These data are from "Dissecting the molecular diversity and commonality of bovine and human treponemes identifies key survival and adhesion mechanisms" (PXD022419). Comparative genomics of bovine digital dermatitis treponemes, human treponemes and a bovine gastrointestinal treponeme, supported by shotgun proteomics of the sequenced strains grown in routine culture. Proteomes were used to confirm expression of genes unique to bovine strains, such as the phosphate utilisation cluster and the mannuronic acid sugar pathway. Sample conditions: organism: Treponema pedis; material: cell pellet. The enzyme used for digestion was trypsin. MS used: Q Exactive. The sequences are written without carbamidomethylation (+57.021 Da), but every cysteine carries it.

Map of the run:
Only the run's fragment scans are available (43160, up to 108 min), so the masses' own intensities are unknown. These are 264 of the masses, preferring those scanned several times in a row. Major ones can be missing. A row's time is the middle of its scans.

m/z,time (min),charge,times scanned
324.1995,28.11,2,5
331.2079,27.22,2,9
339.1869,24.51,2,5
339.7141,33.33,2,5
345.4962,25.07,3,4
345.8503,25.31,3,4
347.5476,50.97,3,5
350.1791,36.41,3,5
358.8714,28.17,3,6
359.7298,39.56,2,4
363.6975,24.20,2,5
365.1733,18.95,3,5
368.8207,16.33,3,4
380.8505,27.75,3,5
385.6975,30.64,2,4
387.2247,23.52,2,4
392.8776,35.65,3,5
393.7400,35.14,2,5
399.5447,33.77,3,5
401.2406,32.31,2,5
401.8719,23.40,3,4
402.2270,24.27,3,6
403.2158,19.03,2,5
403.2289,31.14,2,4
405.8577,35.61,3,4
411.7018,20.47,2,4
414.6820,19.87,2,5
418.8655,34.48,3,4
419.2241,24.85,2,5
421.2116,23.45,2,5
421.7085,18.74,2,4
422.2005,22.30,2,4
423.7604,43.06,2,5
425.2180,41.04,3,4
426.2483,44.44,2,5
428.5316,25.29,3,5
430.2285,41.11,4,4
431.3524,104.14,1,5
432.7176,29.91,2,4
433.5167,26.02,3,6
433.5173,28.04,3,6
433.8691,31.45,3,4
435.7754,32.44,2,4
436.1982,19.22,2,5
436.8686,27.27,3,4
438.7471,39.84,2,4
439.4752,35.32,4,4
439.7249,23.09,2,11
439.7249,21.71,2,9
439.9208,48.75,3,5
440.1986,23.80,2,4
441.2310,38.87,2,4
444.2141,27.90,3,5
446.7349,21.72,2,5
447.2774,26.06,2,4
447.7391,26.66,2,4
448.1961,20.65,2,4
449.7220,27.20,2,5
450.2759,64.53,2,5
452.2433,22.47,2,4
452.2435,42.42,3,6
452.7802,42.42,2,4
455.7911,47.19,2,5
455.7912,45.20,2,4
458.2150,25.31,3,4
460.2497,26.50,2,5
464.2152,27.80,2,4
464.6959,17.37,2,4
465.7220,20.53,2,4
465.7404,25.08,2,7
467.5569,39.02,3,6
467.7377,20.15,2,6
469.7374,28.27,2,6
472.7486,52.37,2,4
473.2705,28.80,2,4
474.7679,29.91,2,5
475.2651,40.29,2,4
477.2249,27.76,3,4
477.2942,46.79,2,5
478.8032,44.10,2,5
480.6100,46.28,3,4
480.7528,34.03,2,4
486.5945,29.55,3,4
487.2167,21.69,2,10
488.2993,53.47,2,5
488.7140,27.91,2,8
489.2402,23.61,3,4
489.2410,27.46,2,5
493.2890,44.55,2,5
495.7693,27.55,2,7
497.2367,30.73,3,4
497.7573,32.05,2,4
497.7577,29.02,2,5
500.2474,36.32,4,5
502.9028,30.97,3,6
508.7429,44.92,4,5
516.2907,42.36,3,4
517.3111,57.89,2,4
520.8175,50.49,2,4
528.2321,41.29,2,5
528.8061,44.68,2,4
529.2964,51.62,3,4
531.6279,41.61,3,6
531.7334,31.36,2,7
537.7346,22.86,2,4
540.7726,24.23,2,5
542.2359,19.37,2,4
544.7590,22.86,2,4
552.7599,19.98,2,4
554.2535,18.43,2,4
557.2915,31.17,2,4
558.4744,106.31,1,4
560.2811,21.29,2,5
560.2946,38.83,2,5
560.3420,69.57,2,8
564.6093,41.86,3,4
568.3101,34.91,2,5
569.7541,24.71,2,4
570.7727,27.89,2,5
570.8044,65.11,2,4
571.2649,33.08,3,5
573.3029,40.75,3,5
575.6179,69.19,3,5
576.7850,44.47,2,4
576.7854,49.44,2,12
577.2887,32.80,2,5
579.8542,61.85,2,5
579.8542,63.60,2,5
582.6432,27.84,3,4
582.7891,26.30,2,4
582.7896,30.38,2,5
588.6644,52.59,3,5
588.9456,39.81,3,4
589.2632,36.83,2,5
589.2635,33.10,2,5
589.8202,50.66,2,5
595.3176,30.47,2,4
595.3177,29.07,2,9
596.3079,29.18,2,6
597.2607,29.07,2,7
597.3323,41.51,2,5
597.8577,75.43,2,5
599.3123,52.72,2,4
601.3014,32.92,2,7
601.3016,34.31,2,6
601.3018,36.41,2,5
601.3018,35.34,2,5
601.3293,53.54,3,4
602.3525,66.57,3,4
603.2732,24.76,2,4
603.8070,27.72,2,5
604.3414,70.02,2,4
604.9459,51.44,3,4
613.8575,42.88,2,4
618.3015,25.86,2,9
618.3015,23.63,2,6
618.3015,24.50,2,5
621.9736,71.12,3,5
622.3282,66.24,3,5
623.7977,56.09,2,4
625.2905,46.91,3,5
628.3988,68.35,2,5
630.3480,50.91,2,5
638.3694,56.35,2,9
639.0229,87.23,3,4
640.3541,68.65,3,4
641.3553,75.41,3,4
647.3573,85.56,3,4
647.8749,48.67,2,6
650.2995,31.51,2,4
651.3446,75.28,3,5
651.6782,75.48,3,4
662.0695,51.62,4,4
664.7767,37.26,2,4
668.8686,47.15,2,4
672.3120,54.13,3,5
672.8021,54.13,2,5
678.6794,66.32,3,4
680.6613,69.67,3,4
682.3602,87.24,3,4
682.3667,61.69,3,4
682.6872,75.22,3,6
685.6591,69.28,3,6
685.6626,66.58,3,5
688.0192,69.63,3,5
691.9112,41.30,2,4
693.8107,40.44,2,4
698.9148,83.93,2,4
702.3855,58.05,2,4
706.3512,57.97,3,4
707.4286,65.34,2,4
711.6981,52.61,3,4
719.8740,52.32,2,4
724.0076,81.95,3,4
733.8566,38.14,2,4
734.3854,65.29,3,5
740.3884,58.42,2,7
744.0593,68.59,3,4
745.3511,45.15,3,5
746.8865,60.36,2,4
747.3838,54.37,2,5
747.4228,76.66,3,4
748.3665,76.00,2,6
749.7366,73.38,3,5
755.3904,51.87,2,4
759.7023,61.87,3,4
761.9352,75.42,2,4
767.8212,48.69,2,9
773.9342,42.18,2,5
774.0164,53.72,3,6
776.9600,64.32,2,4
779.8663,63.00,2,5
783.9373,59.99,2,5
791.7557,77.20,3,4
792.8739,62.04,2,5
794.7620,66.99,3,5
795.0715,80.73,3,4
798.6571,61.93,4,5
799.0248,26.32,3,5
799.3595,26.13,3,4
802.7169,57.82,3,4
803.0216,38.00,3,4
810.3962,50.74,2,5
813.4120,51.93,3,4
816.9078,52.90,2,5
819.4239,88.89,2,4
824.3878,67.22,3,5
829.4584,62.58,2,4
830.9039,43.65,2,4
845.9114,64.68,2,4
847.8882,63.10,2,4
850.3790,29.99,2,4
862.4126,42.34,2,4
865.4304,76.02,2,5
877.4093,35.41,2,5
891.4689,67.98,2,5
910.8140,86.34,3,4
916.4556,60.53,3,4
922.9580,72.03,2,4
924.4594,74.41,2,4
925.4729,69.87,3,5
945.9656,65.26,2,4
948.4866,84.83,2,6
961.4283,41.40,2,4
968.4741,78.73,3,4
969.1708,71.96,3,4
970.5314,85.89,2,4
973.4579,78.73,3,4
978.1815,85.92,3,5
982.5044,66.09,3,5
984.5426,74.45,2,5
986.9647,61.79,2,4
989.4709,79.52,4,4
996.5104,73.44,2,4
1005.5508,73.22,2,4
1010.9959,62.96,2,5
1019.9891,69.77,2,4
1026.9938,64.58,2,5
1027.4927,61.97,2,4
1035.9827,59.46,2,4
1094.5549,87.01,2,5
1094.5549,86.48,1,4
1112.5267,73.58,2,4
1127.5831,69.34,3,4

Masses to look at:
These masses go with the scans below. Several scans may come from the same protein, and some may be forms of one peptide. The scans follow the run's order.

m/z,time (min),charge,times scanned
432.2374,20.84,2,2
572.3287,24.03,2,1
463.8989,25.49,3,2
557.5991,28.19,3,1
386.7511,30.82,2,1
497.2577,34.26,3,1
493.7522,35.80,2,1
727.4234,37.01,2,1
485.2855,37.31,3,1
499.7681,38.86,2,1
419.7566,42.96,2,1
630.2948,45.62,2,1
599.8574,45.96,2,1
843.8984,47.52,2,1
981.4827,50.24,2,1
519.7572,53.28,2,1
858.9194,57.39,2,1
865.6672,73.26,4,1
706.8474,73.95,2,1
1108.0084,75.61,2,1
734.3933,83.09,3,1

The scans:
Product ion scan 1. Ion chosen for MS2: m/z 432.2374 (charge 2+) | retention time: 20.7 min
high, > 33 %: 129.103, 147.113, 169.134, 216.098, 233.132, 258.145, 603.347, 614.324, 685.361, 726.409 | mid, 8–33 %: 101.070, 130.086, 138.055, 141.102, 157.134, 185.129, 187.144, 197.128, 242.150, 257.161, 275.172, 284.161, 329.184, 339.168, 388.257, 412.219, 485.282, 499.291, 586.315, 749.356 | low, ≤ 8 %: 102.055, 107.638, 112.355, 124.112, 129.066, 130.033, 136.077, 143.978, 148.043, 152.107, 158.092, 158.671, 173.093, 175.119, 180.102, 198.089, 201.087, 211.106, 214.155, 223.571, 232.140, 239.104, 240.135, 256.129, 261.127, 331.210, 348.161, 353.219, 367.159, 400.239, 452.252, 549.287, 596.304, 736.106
Marked peaks: 147.113 is y_1 | 275.172 is y_2 | 388.257 is y_3 | 603.347 is y_5 | 261.127 is b_2 | 348.161 is b_3 | 129.103 is y_1-H2O | 130.086 is y_1-NH3 | 257.161 is y_2-H2O | 258.145 is y_2-NH3 | 499.291 is y_4-NH3 | 586.315 is y_5-NH3 | 197.128 is b_2-CH4SO | 284.161 is b_3-CH4SO | 412.219 is b_4-CH4SO | 233.132 is a_2 | 400.239 is parent-CH4SO^2+ | 329.184 is internal-ISQ | 101.070 is Imm-Q
First choice: M[+15.9949]ISQLQK, probability 99%
Source protein: Sec translocon accessory complex subunit YajC (yajC, S6A4V4, Treponema pedis)

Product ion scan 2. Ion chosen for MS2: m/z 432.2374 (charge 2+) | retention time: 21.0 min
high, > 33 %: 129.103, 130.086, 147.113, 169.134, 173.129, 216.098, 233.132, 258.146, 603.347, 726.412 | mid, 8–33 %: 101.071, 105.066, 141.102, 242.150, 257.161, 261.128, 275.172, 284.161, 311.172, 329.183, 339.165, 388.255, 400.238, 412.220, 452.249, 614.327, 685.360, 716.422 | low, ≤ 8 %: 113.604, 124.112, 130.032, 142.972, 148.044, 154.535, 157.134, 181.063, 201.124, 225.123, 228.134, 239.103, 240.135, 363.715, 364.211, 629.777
The same precursor as scan 1 and at about the same time. Shared peaks include scan 1's b_2, y_1, y_2, y_3 and y_5.
Marked peaks: 147.113 is y_1 | 275.172 is y_2 | 388.255 is y_3 | 603.347 is y_5 | 716.422 is y_6 | 261.128 is b_2 | 129.103 is y_1-H2O | 130.086 is y_1-NH3 | 257.161 is y_2-H2O | 258.146 is y_2-NH3 | 284.161 is b_3-CH4SO | 412.220 is b_4-CH4SO | 233.132 is a_2 | 400.238 is parent-CH4SO^2+ | 311.172 is internal-ISQ-H2O | 329.183 is internal-ISQ | 101.071 is Imm-Q
First choice: M[+15.9949]ISQLQK, probability 99%
Source protein: Sec translocon accessory complex subunit YajC (yajC, S6A4V4, Treponema pedis)

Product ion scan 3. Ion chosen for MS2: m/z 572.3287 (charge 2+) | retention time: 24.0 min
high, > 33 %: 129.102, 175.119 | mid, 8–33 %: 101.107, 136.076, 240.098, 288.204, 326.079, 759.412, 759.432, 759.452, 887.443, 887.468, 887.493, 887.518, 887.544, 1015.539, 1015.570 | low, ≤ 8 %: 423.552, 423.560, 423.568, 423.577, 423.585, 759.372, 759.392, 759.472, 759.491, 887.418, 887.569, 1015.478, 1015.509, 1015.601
Marked peaks: 175.119 is y_1 | 288.204 is y_2 | 759.432 is y_6 | 887.493 is y_7 | 1015.539 is y_8 | 101.107 is a_1
First choice: KQQLQTEIR, probability 99%
Source protein: V-type ATP synthase subunit D (FUT82_04625, A0AAE6IT00, Treponema phagedenis)

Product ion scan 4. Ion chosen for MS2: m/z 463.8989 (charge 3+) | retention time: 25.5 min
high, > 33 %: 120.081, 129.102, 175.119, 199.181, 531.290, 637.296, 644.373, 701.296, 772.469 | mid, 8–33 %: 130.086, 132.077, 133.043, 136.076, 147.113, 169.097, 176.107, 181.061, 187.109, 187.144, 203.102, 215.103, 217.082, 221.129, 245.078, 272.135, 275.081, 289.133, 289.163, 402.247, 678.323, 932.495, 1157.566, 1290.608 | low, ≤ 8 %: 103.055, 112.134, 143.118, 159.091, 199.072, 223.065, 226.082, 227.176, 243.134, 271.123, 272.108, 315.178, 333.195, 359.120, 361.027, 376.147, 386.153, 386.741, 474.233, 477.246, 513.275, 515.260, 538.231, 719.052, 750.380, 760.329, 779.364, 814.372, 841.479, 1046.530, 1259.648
Marked peaks: 175.119 is y_1 | 289.163 is y_2 | 402.247 is y_3 | 531.290 is y_4 | 644.373 is y_5 | 772.469 is y_6 | 386.741 is y_6^2+ | 932.495 is y_7 | 1290.608 is y_10 | 215.103 is b_2 | 272.135 is y_2-NH3 | 513.275 is y_4-H2O | 515.260 is y_8-NH3^2+ | 1157.566 is y_9-H2O | 637.296 is y_10-NH3^2+ | 187.109 is a_2 | 217.082 is internal-DE-CO | 243.134 is internal-IE | 245.078 is internal-DE | 275.081 is internal-NC | 289.133 is internal-CK | 359.120 is internal-DEN | 133.043 is Imm-C(cam)
First choice: VDENCKIEINR, probability 99%
Source protein: Sec translocon accessory complex subunit YajC (yajC, S6A4V4, Treponema pedis)

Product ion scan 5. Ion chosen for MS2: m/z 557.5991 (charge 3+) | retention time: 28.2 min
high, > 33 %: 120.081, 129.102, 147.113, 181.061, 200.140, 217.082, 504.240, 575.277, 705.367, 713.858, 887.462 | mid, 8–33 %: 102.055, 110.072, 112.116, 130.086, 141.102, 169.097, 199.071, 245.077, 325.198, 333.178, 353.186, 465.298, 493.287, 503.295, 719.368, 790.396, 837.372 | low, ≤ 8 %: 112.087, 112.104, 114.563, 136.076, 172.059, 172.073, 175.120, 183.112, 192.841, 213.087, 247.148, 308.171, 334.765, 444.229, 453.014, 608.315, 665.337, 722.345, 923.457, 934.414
Marked peaks: 147.113 is y_1 | 333.178 is y_3 | 504.240 is y_5 | 575.277 is y_6 | 722.345 is y_7 | 837.372 is y_8 | 934.414 is y_9 | 665.337 is y_13^2+ | 713.858 is y_14^2+ | 245.077 is b_2 | 129.102 is y_1-H2O | 130.086 is y_1-NH3 | 217.082 is a_2 | 141.102 is internal-PA-CO | 169.097 is internal-PA | 172.073 is internal-GN | 213.087 is internal-PD | 325.198 is internal-PAR | 493.287 is internal-PARPA | 102.055 is Imm-E | 112.087 is Imm-R-NH3 | 120.081 is Imm-F
First choice: DEPARPAPDFAGNGEK, probability 99%
Source protein: Sec translocon accessory complex subunit YajC (yajC, S6A4V4, Treponema pedis)

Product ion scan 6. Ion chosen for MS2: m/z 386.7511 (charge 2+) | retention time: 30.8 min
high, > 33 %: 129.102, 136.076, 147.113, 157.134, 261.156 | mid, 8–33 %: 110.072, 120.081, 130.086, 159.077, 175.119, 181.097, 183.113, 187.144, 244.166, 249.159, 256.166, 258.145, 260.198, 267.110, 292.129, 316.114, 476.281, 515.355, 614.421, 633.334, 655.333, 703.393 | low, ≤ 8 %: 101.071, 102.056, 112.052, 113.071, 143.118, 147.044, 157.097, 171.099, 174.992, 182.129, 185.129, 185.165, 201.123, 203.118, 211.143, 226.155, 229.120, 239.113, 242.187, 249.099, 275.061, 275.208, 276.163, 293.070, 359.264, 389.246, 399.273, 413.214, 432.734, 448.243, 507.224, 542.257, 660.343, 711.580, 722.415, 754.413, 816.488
Marked peaks: 147.113 is y_1 | 260.198 is y_2 | 359.264 is y_3 | 515.355 is y_5 | 614.421 is y_6 | 159.077 is b_2 | 258.145 is b_3 | 129.102 is y_1-H2O | 130.086 is y_1-NH3 | 242.187 is y_2-H2O
First choice: SAVGVVLK, probability 98%
Source protein: Sec translocon accessory complex subunit YajC (yajC, S6A4V4, Treponema pedis)

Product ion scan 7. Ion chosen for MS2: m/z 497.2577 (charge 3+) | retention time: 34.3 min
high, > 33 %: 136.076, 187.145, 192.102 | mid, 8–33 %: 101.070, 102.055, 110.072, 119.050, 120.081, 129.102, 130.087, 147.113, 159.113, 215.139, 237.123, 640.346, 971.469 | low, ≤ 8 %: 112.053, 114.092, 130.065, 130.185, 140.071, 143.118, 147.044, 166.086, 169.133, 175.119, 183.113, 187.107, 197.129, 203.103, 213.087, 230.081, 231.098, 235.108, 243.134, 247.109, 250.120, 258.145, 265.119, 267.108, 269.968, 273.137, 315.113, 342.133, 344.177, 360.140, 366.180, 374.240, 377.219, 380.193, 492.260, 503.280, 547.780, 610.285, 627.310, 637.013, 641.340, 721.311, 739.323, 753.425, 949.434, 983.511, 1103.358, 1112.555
Marked peaks: 147.113 is y_1 | 374.240 is y_3 | 503.280 is y_4 | 640.346 is y_5 | 753.425 is y_6 | 377.219 is y_6^2+ | 983.511 is y_8 | 492.260 is y_8^2+ | 1112.555 is y_9 | 265.119 is b_2 | 129.102 is y_1-H2O | 130.087 is y_1-NH3 | 258.145 is y_2-NH3 | 547.780 is y_9-H2O^2+ | 247.109 is b_2-H2O | 237.123 is a_2 | 187.145 is internal-TI-CO | 197.129 is internal-TI-H2O | 203.103 is internal-ET-CO | 213.087 is internal-ET-H2O | 215.139 is internal-TI | 231.098 is internal-ET | 243.134 is internal-IE | 267.108 is internal-HE | 360.140 is internal-ETE | 366.180 is internal-HEV | 380.193 is internal-EIH | 101.070 is Imm-Q | 102.055 is Imm-E | 110.072 is Imm-H | 136.076 is Imm-Y
First choice: YTIETEIHEVQK, probability 99%
Source protein: RNA-binding protein KhpB N-terminal domain-containing protein (TPE_0573, S6A820, Treponema pedis)

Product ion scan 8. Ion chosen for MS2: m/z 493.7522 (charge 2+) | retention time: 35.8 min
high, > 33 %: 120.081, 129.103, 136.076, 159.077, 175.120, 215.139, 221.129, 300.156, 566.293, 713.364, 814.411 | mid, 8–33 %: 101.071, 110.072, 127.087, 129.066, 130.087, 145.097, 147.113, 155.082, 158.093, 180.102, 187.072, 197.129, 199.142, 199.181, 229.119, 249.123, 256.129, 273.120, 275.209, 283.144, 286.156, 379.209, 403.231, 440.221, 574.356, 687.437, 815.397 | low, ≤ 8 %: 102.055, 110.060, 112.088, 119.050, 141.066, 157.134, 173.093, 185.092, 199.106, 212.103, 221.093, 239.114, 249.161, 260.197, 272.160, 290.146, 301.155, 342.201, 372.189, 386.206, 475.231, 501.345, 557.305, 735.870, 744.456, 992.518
Marked peaks: 175.120 is y_1 | 290.146 is y_2 | 403.231 is y_3 | 566.293 is y_4 | 713.364 is y_5 | 814.411 is y_6 | 173.093 is b_2 | 158.093 is y_1-NH3 | 273.120 is y_2-NH3 | 386.206 is y_3-NH3 | 155.082 is b_2-H2O | 256.129 is b_3-H2O | 145.097 is a_2 | 221.129 is internal-TF-CO | 229.119 is internal-LD | 249.123 is internal-TF | 112.088 is Imm-R-NH3 | 120.081 is Imm-F | 136.076 is Imm-Y
First choice: ATTFYLDR, probability 99%
Source protein: RNA-binding protein KhpB N-terminal domain-containing protein (TPE_0573, S6A820, Treponema pedis)

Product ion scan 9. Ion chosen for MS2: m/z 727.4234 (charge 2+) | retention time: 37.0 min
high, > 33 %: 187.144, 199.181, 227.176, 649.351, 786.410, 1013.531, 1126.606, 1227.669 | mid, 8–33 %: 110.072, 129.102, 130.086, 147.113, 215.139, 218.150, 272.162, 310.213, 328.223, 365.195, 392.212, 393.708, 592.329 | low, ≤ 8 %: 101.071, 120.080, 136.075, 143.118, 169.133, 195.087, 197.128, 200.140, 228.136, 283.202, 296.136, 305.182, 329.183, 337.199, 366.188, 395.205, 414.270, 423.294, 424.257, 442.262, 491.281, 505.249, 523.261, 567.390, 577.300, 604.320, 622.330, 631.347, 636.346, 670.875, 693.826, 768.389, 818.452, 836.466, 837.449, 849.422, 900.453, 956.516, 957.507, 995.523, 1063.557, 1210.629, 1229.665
Marked peaks: 147.113 is y_1 | 218.150 is y_2 | 305.182 is y_3 | 392.212 is y_4 | 491.281 is y_5 | 592.329 is y_6 | 649.351 is y_7 | 786.410 is y_8 | 393.708 is y_8^2+ | 956.516 is y_10 | 1013.531 is y_11 | 1126.606 is y_12 | 1227.669 is y_13 | 670.875 is y_14^2+ | 227.176 is b_2 | 328.223 is b_3 | 129.102 is y_1-H2O | 130.086 is y_1-NH3 | 200.140 is y_2-H2O | 631.347 is y_7-H2O | 768.389 is y_8-H2O | 995.523 is y_11-H2O | 1210.629 is y_13-NH3 | 310.213 is b_3-H2O | 423.294 is b_4-H2O | 199.181 is a_2 | 187.144 is internal-IT-CO | 195.087 is internal-HG | 197.128 is internal-IT-H2O | 215.139 is internal-IT | 228.136 is internal-IGG | 272.162 is internal-TIG | 296.136 is internal-HGT | 329.183 is internal-TIGG | 365.195 is internal-GGIH | 395.205 is internal-HGTV | 110.072 is Imm-H
First choice: IITIGGIHGTVSSAK, probability 99%
Source protein: Sec translocon accessory complex subunit YajC (yajC, S6A4V4, Treponema pedis)

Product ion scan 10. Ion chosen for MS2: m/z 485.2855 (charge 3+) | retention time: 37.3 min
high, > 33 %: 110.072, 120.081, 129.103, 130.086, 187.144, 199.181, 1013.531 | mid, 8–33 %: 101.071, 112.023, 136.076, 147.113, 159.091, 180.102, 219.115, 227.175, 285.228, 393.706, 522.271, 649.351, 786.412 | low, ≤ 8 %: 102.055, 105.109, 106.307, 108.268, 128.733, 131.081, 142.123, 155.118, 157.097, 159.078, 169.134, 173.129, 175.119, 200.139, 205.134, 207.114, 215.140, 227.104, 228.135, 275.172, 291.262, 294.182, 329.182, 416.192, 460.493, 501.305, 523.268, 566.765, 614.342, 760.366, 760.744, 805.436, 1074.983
The same neutral mass as scan 9, in a different charge state and at about the same time. The peaks in common include scan 9's b_2, y_1, y_7, y_8, y_8^2+ and y_11.
Marked peaks: 147.113 is y_1 | 649.351 is y_7 | 786.412 is y_8 | 393.706 is y_8^2+ | 1013.531 is y_11 | 614.342 is y_13^2+ | 227.175 is b_2 | 129.103 is y_1-H2O | 130.086 is y_1-NH3 | 200.139 is y_2-H2O | 199.181 is a_2 | 228.135 is internal-IGG | 329.182 is internal-TIGG | 110.072 is Imm-H
First choice: IITIGGIHGTVSSAK, probability 90%
Source protein: Sec translocon accessory complex subunit YajC (yajC, S6A4V4, Treponema pedis)

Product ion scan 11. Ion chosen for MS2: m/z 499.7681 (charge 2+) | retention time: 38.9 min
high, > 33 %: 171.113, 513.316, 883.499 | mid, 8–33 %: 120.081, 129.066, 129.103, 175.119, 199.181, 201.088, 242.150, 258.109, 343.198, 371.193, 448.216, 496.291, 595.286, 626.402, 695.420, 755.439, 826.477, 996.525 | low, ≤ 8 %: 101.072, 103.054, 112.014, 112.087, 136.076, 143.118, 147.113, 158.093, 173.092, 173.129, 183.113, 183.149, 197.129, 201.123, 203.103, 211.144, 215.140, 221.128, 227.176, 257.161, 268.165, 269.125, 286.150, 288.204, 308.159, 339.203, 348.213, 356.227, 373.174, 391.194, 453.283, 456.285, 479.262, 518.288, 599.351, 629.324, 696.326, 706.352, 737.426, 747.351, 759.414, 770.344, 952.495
Marked peaks: 175.119 is y_1 | 288.204 is y_2 | 518.288 is y_4 | 158.093 is y_1-NH3 | 629.324 is y_5-NH3 | 101.072 is Imm-Q | 112.087 is Imm-R-NH3
First choice: [-17.0265]-QQLQTEIR, probability 90%
Source protein: V-type ATP synthase subunit D (FUT82_04625, A0AAE6IT00, Treponema phagedenis)

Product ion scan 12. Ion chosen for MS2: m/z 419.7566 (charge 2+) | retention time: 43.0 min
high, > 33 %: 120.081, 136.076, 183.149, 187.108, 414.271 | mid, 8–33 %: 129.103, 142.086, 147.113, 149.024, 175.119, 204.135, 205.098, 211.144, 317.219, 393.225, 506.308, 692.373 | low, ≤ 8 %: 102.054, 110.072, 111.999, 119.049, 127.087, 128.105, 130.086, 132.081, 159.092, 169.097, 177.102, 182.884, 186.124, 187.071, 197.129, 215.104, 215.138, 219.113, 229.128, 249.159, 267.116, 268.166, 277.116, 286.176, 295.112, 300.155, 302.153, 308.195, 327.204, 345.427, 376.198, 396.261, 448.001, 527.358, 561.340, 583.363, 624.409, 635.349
Marked peaks: 147.113 is y_1 | 204.135 is y_2 | 317.219 is y_3 | 414.271 is y_4 | 527.358 is y_5 | 624.409 is y_6 | 215.104 is b_2 | 129.103 is y_1-H2O | 130.086 is y_1-NH3 | 186.124 is y_2-H2O | 396.261 is y_4-H2O | 187.108 is a_2 | 268.166 is internal-PLG | 308.195 is internal-PLP
First choice: DVPLPLGK, probability 99%
Source protein: RNA-binding protein KhpB N-terminal domain-containing protein (TPE_0573, S6A820, Treponema pedis)
Likely also present: FGEIFAR/2 at m/z 420.23, with 175.119 is y_1 | 205.098 is b_2 | 393.225 is y_3 | 506.308 is y_4 | 635.349 is y_5 | 692.373 is y_6

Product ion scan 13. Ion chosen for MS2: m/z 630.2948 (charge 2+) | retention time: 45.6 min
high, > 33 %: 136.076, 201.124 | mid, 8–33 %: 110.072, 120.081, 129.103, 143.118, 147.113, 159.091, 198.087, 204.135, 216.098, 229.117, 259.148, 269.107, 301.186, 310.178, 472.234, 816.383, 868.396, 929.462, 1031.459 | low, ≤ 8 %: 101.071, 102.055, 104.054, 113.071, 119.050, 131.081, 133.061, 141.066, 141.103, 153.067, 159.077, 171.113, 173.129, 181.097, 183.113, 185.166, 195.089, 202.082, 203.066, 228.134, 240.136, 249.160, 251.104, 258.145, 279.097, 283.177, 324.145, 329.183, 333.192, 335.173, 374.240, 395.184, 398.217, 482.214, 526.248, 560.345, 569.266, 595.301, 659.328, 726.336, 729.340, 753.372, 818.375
Marked peaks: 147.113 is y_1 | 310.178 is y_2 | 526.248 is y_4 | 753.372 is y_6 | 868.396 is y_7 | 1031.459 is y_8 | 229.117 is b_2 | 129.103 is y_1-H2O | 201.124 is a_2 | 102.055 is Imm-E | 136.076 is Imm-Y
First choice: DLYDLNSEYK, probability 99%
Source protein: 4-alpha-glucanotransferase (malQ, S5ZWW9, Treponema pedis)
Likely also present: ASGILSAWHMGK/2 at m/z 629.33, with 159.077 is b_2 | 204.135 is y_2 | 216.098 is b_3 | 335.173 is y_3 | 472.234 is y_4 | 816.383 is y_7 | 929.462 is y_8

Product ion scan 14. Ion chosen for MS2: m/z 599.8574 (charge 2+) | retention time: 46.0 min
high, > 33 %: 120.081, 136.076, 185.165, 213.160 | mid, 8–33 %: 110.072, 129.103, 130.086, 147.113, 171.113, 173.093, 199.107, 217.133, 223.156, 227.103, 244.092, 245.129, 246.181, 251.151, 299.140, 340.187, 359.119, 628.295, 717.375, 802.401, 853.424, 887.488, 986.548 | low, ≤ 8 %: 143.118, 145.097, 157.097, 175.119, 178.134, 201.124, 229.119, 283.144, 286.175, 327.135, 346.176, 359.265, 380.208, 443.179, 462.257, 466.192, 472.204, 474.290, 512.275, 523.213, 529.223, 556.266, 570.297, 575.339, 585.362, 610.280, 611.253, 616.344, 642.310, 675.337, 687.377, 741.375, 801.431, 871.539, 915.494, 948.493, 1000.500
Marked peaks: 147.113 is y_1 | 246.181 is y_2 | 359.265 is y_3 | 474.290 is y_4 | 717.375 is y_6 | 887.488 is y_8 | 986.548 is y_9 | 213.160 is b_2 | 129.103 is y_1-H2O | 130.086 is y_1-NH3 | 185.165 is a_2 | 359.119 is internal-NED | 472.204 is internal-INED
First choice: VIVGINEDLVK, probability 99%
Source protein: RNA-binding protein KhpB N-terminal domain-containing protein (TPE_0573, S6A820, Treponema pedis)
Likely also present: TALLDADVNLR/2 at m/z 600.83, with 173.093 is b_2 | 175.119 is y_1 | 286.175 is b_3 | 616.344 is y_5 | 687.377 is y_6 | 802.401 is y_7 | 915.494 is y_8

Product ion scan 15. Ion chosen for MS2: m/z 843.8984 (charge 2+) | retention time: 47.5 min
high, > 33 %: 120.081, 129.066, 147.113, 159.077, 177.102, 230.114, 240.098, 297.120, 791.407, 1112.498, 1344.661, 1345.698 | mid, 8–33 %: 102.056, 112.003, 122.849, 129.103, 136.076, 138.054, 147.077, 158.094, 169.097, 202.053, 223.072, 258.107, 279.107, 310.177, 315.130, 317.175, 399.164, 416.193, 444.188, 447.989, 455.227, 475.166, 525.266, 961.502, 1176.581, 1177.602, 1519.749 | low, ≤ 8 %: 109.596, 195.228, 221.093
Marked peaks: 147.113 is y_1 | 310.177 is y_2 | 525.266 is y_4 | 1112.498 is y_9 | 258.107 is b_2 | 315.130 is b_3 | 129.103 is y_1-H2O | 240.098 is b_2-H2O | 297.120 is b_3-H2O | 444.188 is b_4-H2O | 102.056 is a_1 | 230.114 is a_2 | 475.166 is internal-SEEE | 120.081 is Imm-F | 136.076 is Imm-Y
First choice: EQGFLSEEELNTYK, probability 90%
Source protein: 4-alpha-glucanotransferase (malQ, S5ZWW9, Treponema pedis)

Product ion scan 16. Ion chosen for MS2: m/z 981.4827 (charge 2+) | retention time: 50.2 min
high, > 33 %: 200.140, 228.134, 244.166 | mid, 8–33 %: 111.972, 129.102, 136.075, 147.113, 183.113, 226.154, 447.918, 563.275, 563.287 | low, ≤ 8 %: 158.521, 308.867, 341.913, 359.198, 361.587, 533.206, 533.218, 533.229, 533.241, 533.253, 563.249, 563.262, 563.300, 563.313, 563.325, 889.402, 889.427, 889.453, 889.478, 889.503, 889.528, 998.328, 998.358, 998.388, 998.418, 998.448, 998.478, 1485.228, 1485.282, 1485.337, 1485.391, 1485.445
Marked peaks: 147.113 is y_1 | 244.166 is y_2 | 563.287 is y_5 | 889.478 is y_8 | 228.134 is b_2 | 129.102 is y_1-H2O | 226.154 is y_2-H2O | 200.140 is a_2
First choice: NLGSASGGNDTVLNVGFDPK, probability 90%
Source protein: RNA-binding protein KhpB N-terminal domain-containing protein (TPE_0573, S6A820, Treponema pedis)

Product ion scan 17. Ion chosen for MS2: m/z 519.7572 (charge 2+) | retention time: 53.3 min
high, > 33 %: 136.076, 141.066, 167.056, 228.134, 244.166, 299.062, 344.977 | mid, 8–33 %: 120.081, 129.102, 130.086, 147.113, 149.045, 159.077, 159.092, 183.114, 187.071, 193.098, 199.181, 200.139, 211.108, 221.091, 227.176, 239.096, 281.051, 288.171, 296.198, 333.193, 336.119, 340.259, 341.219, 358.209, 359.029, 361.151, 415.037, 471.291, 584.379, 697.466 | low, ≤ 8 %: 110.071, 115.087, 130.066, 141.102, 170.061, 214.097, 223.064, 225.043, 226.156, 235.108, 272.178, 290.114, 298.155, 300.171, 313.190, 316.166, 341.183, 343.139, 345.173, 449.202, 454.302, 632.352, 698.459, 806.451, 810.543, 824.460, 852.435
Marked peaks: 147.113 is y_1 | 333.193 is y_2 | 632.352 is y_4 | 852.435 is y_6 | 187.071 is b_2 | 129.102 is y_1-H2O | 130.086 is y_1-NH3 | 316.166 is y_2-NH3 | 159.077 is a_2 | 136.076 is Imm-Y | 159.092 is Imm-W
First choice: ADGYLWWK, probability 90%
Source protein: 4-alpha-glucanotransferase (malQ, S5ZWW9, Treponema pedis)
Likely also present: LNILLLNPK/2 at m/z 519.34, with 228.134 is b_2 | 244.166 is y_2 | 341.219 is b_3 | 358.209 is y_3 | 454.302 is b_4 | 471.291 is y_4 | 584.379 is y_5 | 810.543 is y_7

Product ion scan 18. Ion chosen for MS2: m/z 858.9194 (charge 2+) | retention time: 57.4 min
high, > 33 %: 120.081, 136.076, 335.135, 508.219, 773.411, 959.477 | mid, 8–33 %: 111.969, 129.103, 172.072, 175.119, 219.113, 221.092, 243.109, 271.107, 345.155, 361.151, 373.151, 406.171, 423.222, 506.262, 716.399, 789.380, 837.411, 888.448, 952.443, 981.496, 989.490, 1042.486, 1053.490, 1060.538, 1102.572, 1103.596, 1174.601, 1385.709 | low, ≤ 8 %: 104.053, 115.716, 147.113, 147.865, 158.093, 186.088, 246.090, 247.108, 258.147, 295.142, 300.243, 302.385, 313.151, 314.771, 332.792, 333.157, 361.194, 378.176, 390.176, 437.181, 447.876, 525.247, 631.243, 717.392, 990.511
Marked peaks: 175.119 is y_1 | 361.194 is y_2 | 789.380 is y_5 | 959.477 is y_7 | 246.090 is b_2 | 1042.486 is b_10 | 158.093 is y_1-NH3 | 104.053 is Imm-M
First choice: MNSPNTLGINWQWR, probability 90%
Source protein: 4-alpha-glucanotransferase (malQ, S5ZWW9, Treponema pedis)

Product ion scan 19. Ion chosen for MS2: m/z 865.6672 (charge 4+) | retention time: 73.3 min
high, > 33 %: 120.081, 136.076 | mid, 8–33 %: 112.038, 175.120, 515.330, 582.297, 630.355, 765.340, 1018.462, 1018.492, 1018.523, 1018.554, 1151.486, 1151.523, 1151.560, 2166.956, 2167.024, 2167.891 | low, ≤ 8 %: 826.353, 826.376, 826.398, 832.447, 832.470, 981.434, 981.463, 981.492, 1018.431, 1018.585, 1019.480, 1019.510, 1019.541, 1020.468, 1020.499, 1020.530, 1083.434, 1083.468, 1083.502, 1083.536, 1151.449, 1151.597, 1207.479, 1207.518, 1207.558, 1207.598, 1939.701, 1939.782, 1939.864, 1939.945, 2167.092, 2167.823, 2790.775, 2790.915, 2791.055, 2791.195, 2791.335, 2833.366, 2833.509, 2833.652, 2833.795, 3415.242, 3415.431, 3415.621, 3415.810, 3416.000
Marked peaks: no ion series assigned
First choice: unknown

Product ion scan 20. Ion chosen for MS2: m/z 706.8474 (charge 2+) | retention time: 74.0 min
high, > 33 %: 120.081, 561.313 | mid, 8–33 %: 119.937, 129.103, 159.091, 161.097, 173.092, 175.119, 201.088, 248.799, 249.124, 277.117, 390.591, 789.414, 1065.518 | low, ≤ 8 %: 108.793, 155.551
Marked peaks: 175.119 is y_1 | 561.313 is y_4 | 789.414 is y_6 | 1065.518 is y_8 | 201.088 is b_2 | 173.092 is a_2 | 249.124 is internal-FE-CO | 277.117 is internal-FE | 120.081 is Imm-F | 159.091 is Imm-W
First choice: EAFEFIDWLSR, probability 99%
Source protein: 4-alpha-glucanotransferase (malQ, S5ZWW9, Treponema pedis)

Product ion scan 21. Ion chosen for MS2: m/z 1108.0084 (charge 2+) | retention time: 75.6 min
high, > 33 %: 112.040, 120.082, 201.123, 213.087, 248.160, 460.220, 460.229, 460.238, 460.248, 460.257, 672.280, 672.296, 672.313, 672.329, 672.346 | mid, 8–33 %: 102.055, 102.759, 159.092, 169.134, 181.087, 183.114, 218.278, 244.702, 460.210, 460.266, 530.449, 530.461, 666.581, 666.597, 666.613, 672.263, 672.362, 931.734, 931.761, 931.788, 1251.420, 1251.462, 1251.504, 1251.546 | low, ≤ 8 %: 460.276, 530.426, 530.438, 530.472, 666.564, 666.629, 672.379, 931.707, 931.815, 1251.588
Marked peaks: no ion series assigned
First choice: not identified

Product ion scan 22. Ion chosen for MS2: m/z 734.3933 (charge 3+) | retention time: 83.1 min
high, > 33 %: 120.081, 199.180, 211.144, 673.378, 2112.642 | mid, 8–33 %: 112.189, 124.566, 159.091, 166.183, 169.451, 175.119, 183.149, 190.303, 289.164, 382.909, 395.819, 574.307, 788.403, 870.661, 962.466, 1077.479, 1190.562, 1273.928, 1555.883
Marked peaks: 175.119 is y_1 | 289.164 is y_2 | 574.307 is y_4 | 673.378 is y_5 | 788.403 is y_6 | 962.466 is y_8 | 1077.479 is y_9 | 1190.562 is y_10 | 199.180 is a_2 | 183.149 is internal-IP-CO | 211.144 is internal-IP | 120.081 is Imm-F | 159.091 is Imm-W
First choice: LIGDIPIFAALDSSDVWVNR, probability 90%
Source protein: 4-alpha-glucanotransferase (malQ, S5ZWW9, Treponema pedis)

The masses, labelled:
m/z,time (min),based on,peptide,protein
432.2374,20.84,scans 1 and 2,M[+15.9949]ISQLQK,yajC
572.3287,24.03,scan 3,KQQLQTEIR,V-type ATP synthase subunit D (A0AAE6IT00)
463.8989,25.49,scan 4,VDENCKIEINR,yajC
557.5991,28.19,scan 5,DEPARPAPDFAGNGEK,yajC
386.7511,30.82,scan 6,SAVGVVLK,yajC
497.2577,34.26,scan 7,YTIETEIHEVQK,RNA-binding protein KhpB N-terminal domain-containing protein (S6A820)
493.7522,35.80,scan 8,ATTFYLDR,RNA-binding protein KhpB N-terminal domain-containing protein (S6A820)
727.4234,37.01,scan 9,IITIGGIHGTVSSAK,yajC
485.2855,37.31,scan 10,IITIGGIHGTVSSAK,yajC
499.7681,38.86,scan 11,[-17.0265]-QQLQTEIR,V-type ATP synthase subunit D (A0AAE6IT00)
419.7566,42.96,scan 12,DVPLPLGK,RNA-binding protein KhpB N-terminal domain-containing protein (S6A820)
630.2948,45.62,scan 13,DLYDLNSEYK,malQ
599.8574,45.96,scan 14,VIVGINEDLVK,RNA-binding protein KhpB N-terminal domain-containing protein (S6A820)
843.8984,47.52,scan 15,EQGFLSEEELNTYK,malQ
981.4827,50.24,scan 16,NLGSASGGNDTVLNVGFDPK,RNA-binding protein KhpB N-terminal domain-containing protein (S6A820)
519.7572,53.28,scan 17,ADGYLWWK,malQ
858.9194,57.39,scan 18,MNSPNTLGINWQWR,malQ
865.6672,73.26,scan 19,unknown,-
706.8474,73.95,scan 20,EAFEFIDWLSR,malQ
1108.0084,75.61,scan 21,unknown,-
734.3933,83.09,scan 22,LIGDIPIFAALDSSDVWVNR,malQ

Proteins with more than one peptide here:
- Scans 1, 2, 4, 5, 6, 9 and 10: 5 peptides of Sec translocon accessory complex subunit YajC (yajC, S6A4V4, Treponema pedis). These scans cover residues 47-53, 57-71 and 79-113 of its 144 residues.
- Scans 3 and 11: 2 peptides of V-type ATP synthase subunit D (FUT82_04625, A0AAE6IT00, Treponema phagedenis). These scans cover residues 31-39 of its 205 residues.
- Scans 7, 8, 12, 14 and 16: 5 peptides of RNA-binding protein KhpB N-terminal domain-containing protein (TPE_0573, S6A820, Treponema pedis). These scans cover residues 219-229, 322-329, 493-512, 567-578 and 623-630 of its 656 residues.
- Scans 13, 15, 17, 18, 20 and 22: 6 peptides of 4-alpha-glucanotransferase (malQ, S5ZWW9, Treponema pedis). These scans cover residues 26-36, 77-90, 229-248, 289-296, 350-359 and 503-516 of its 540 residues.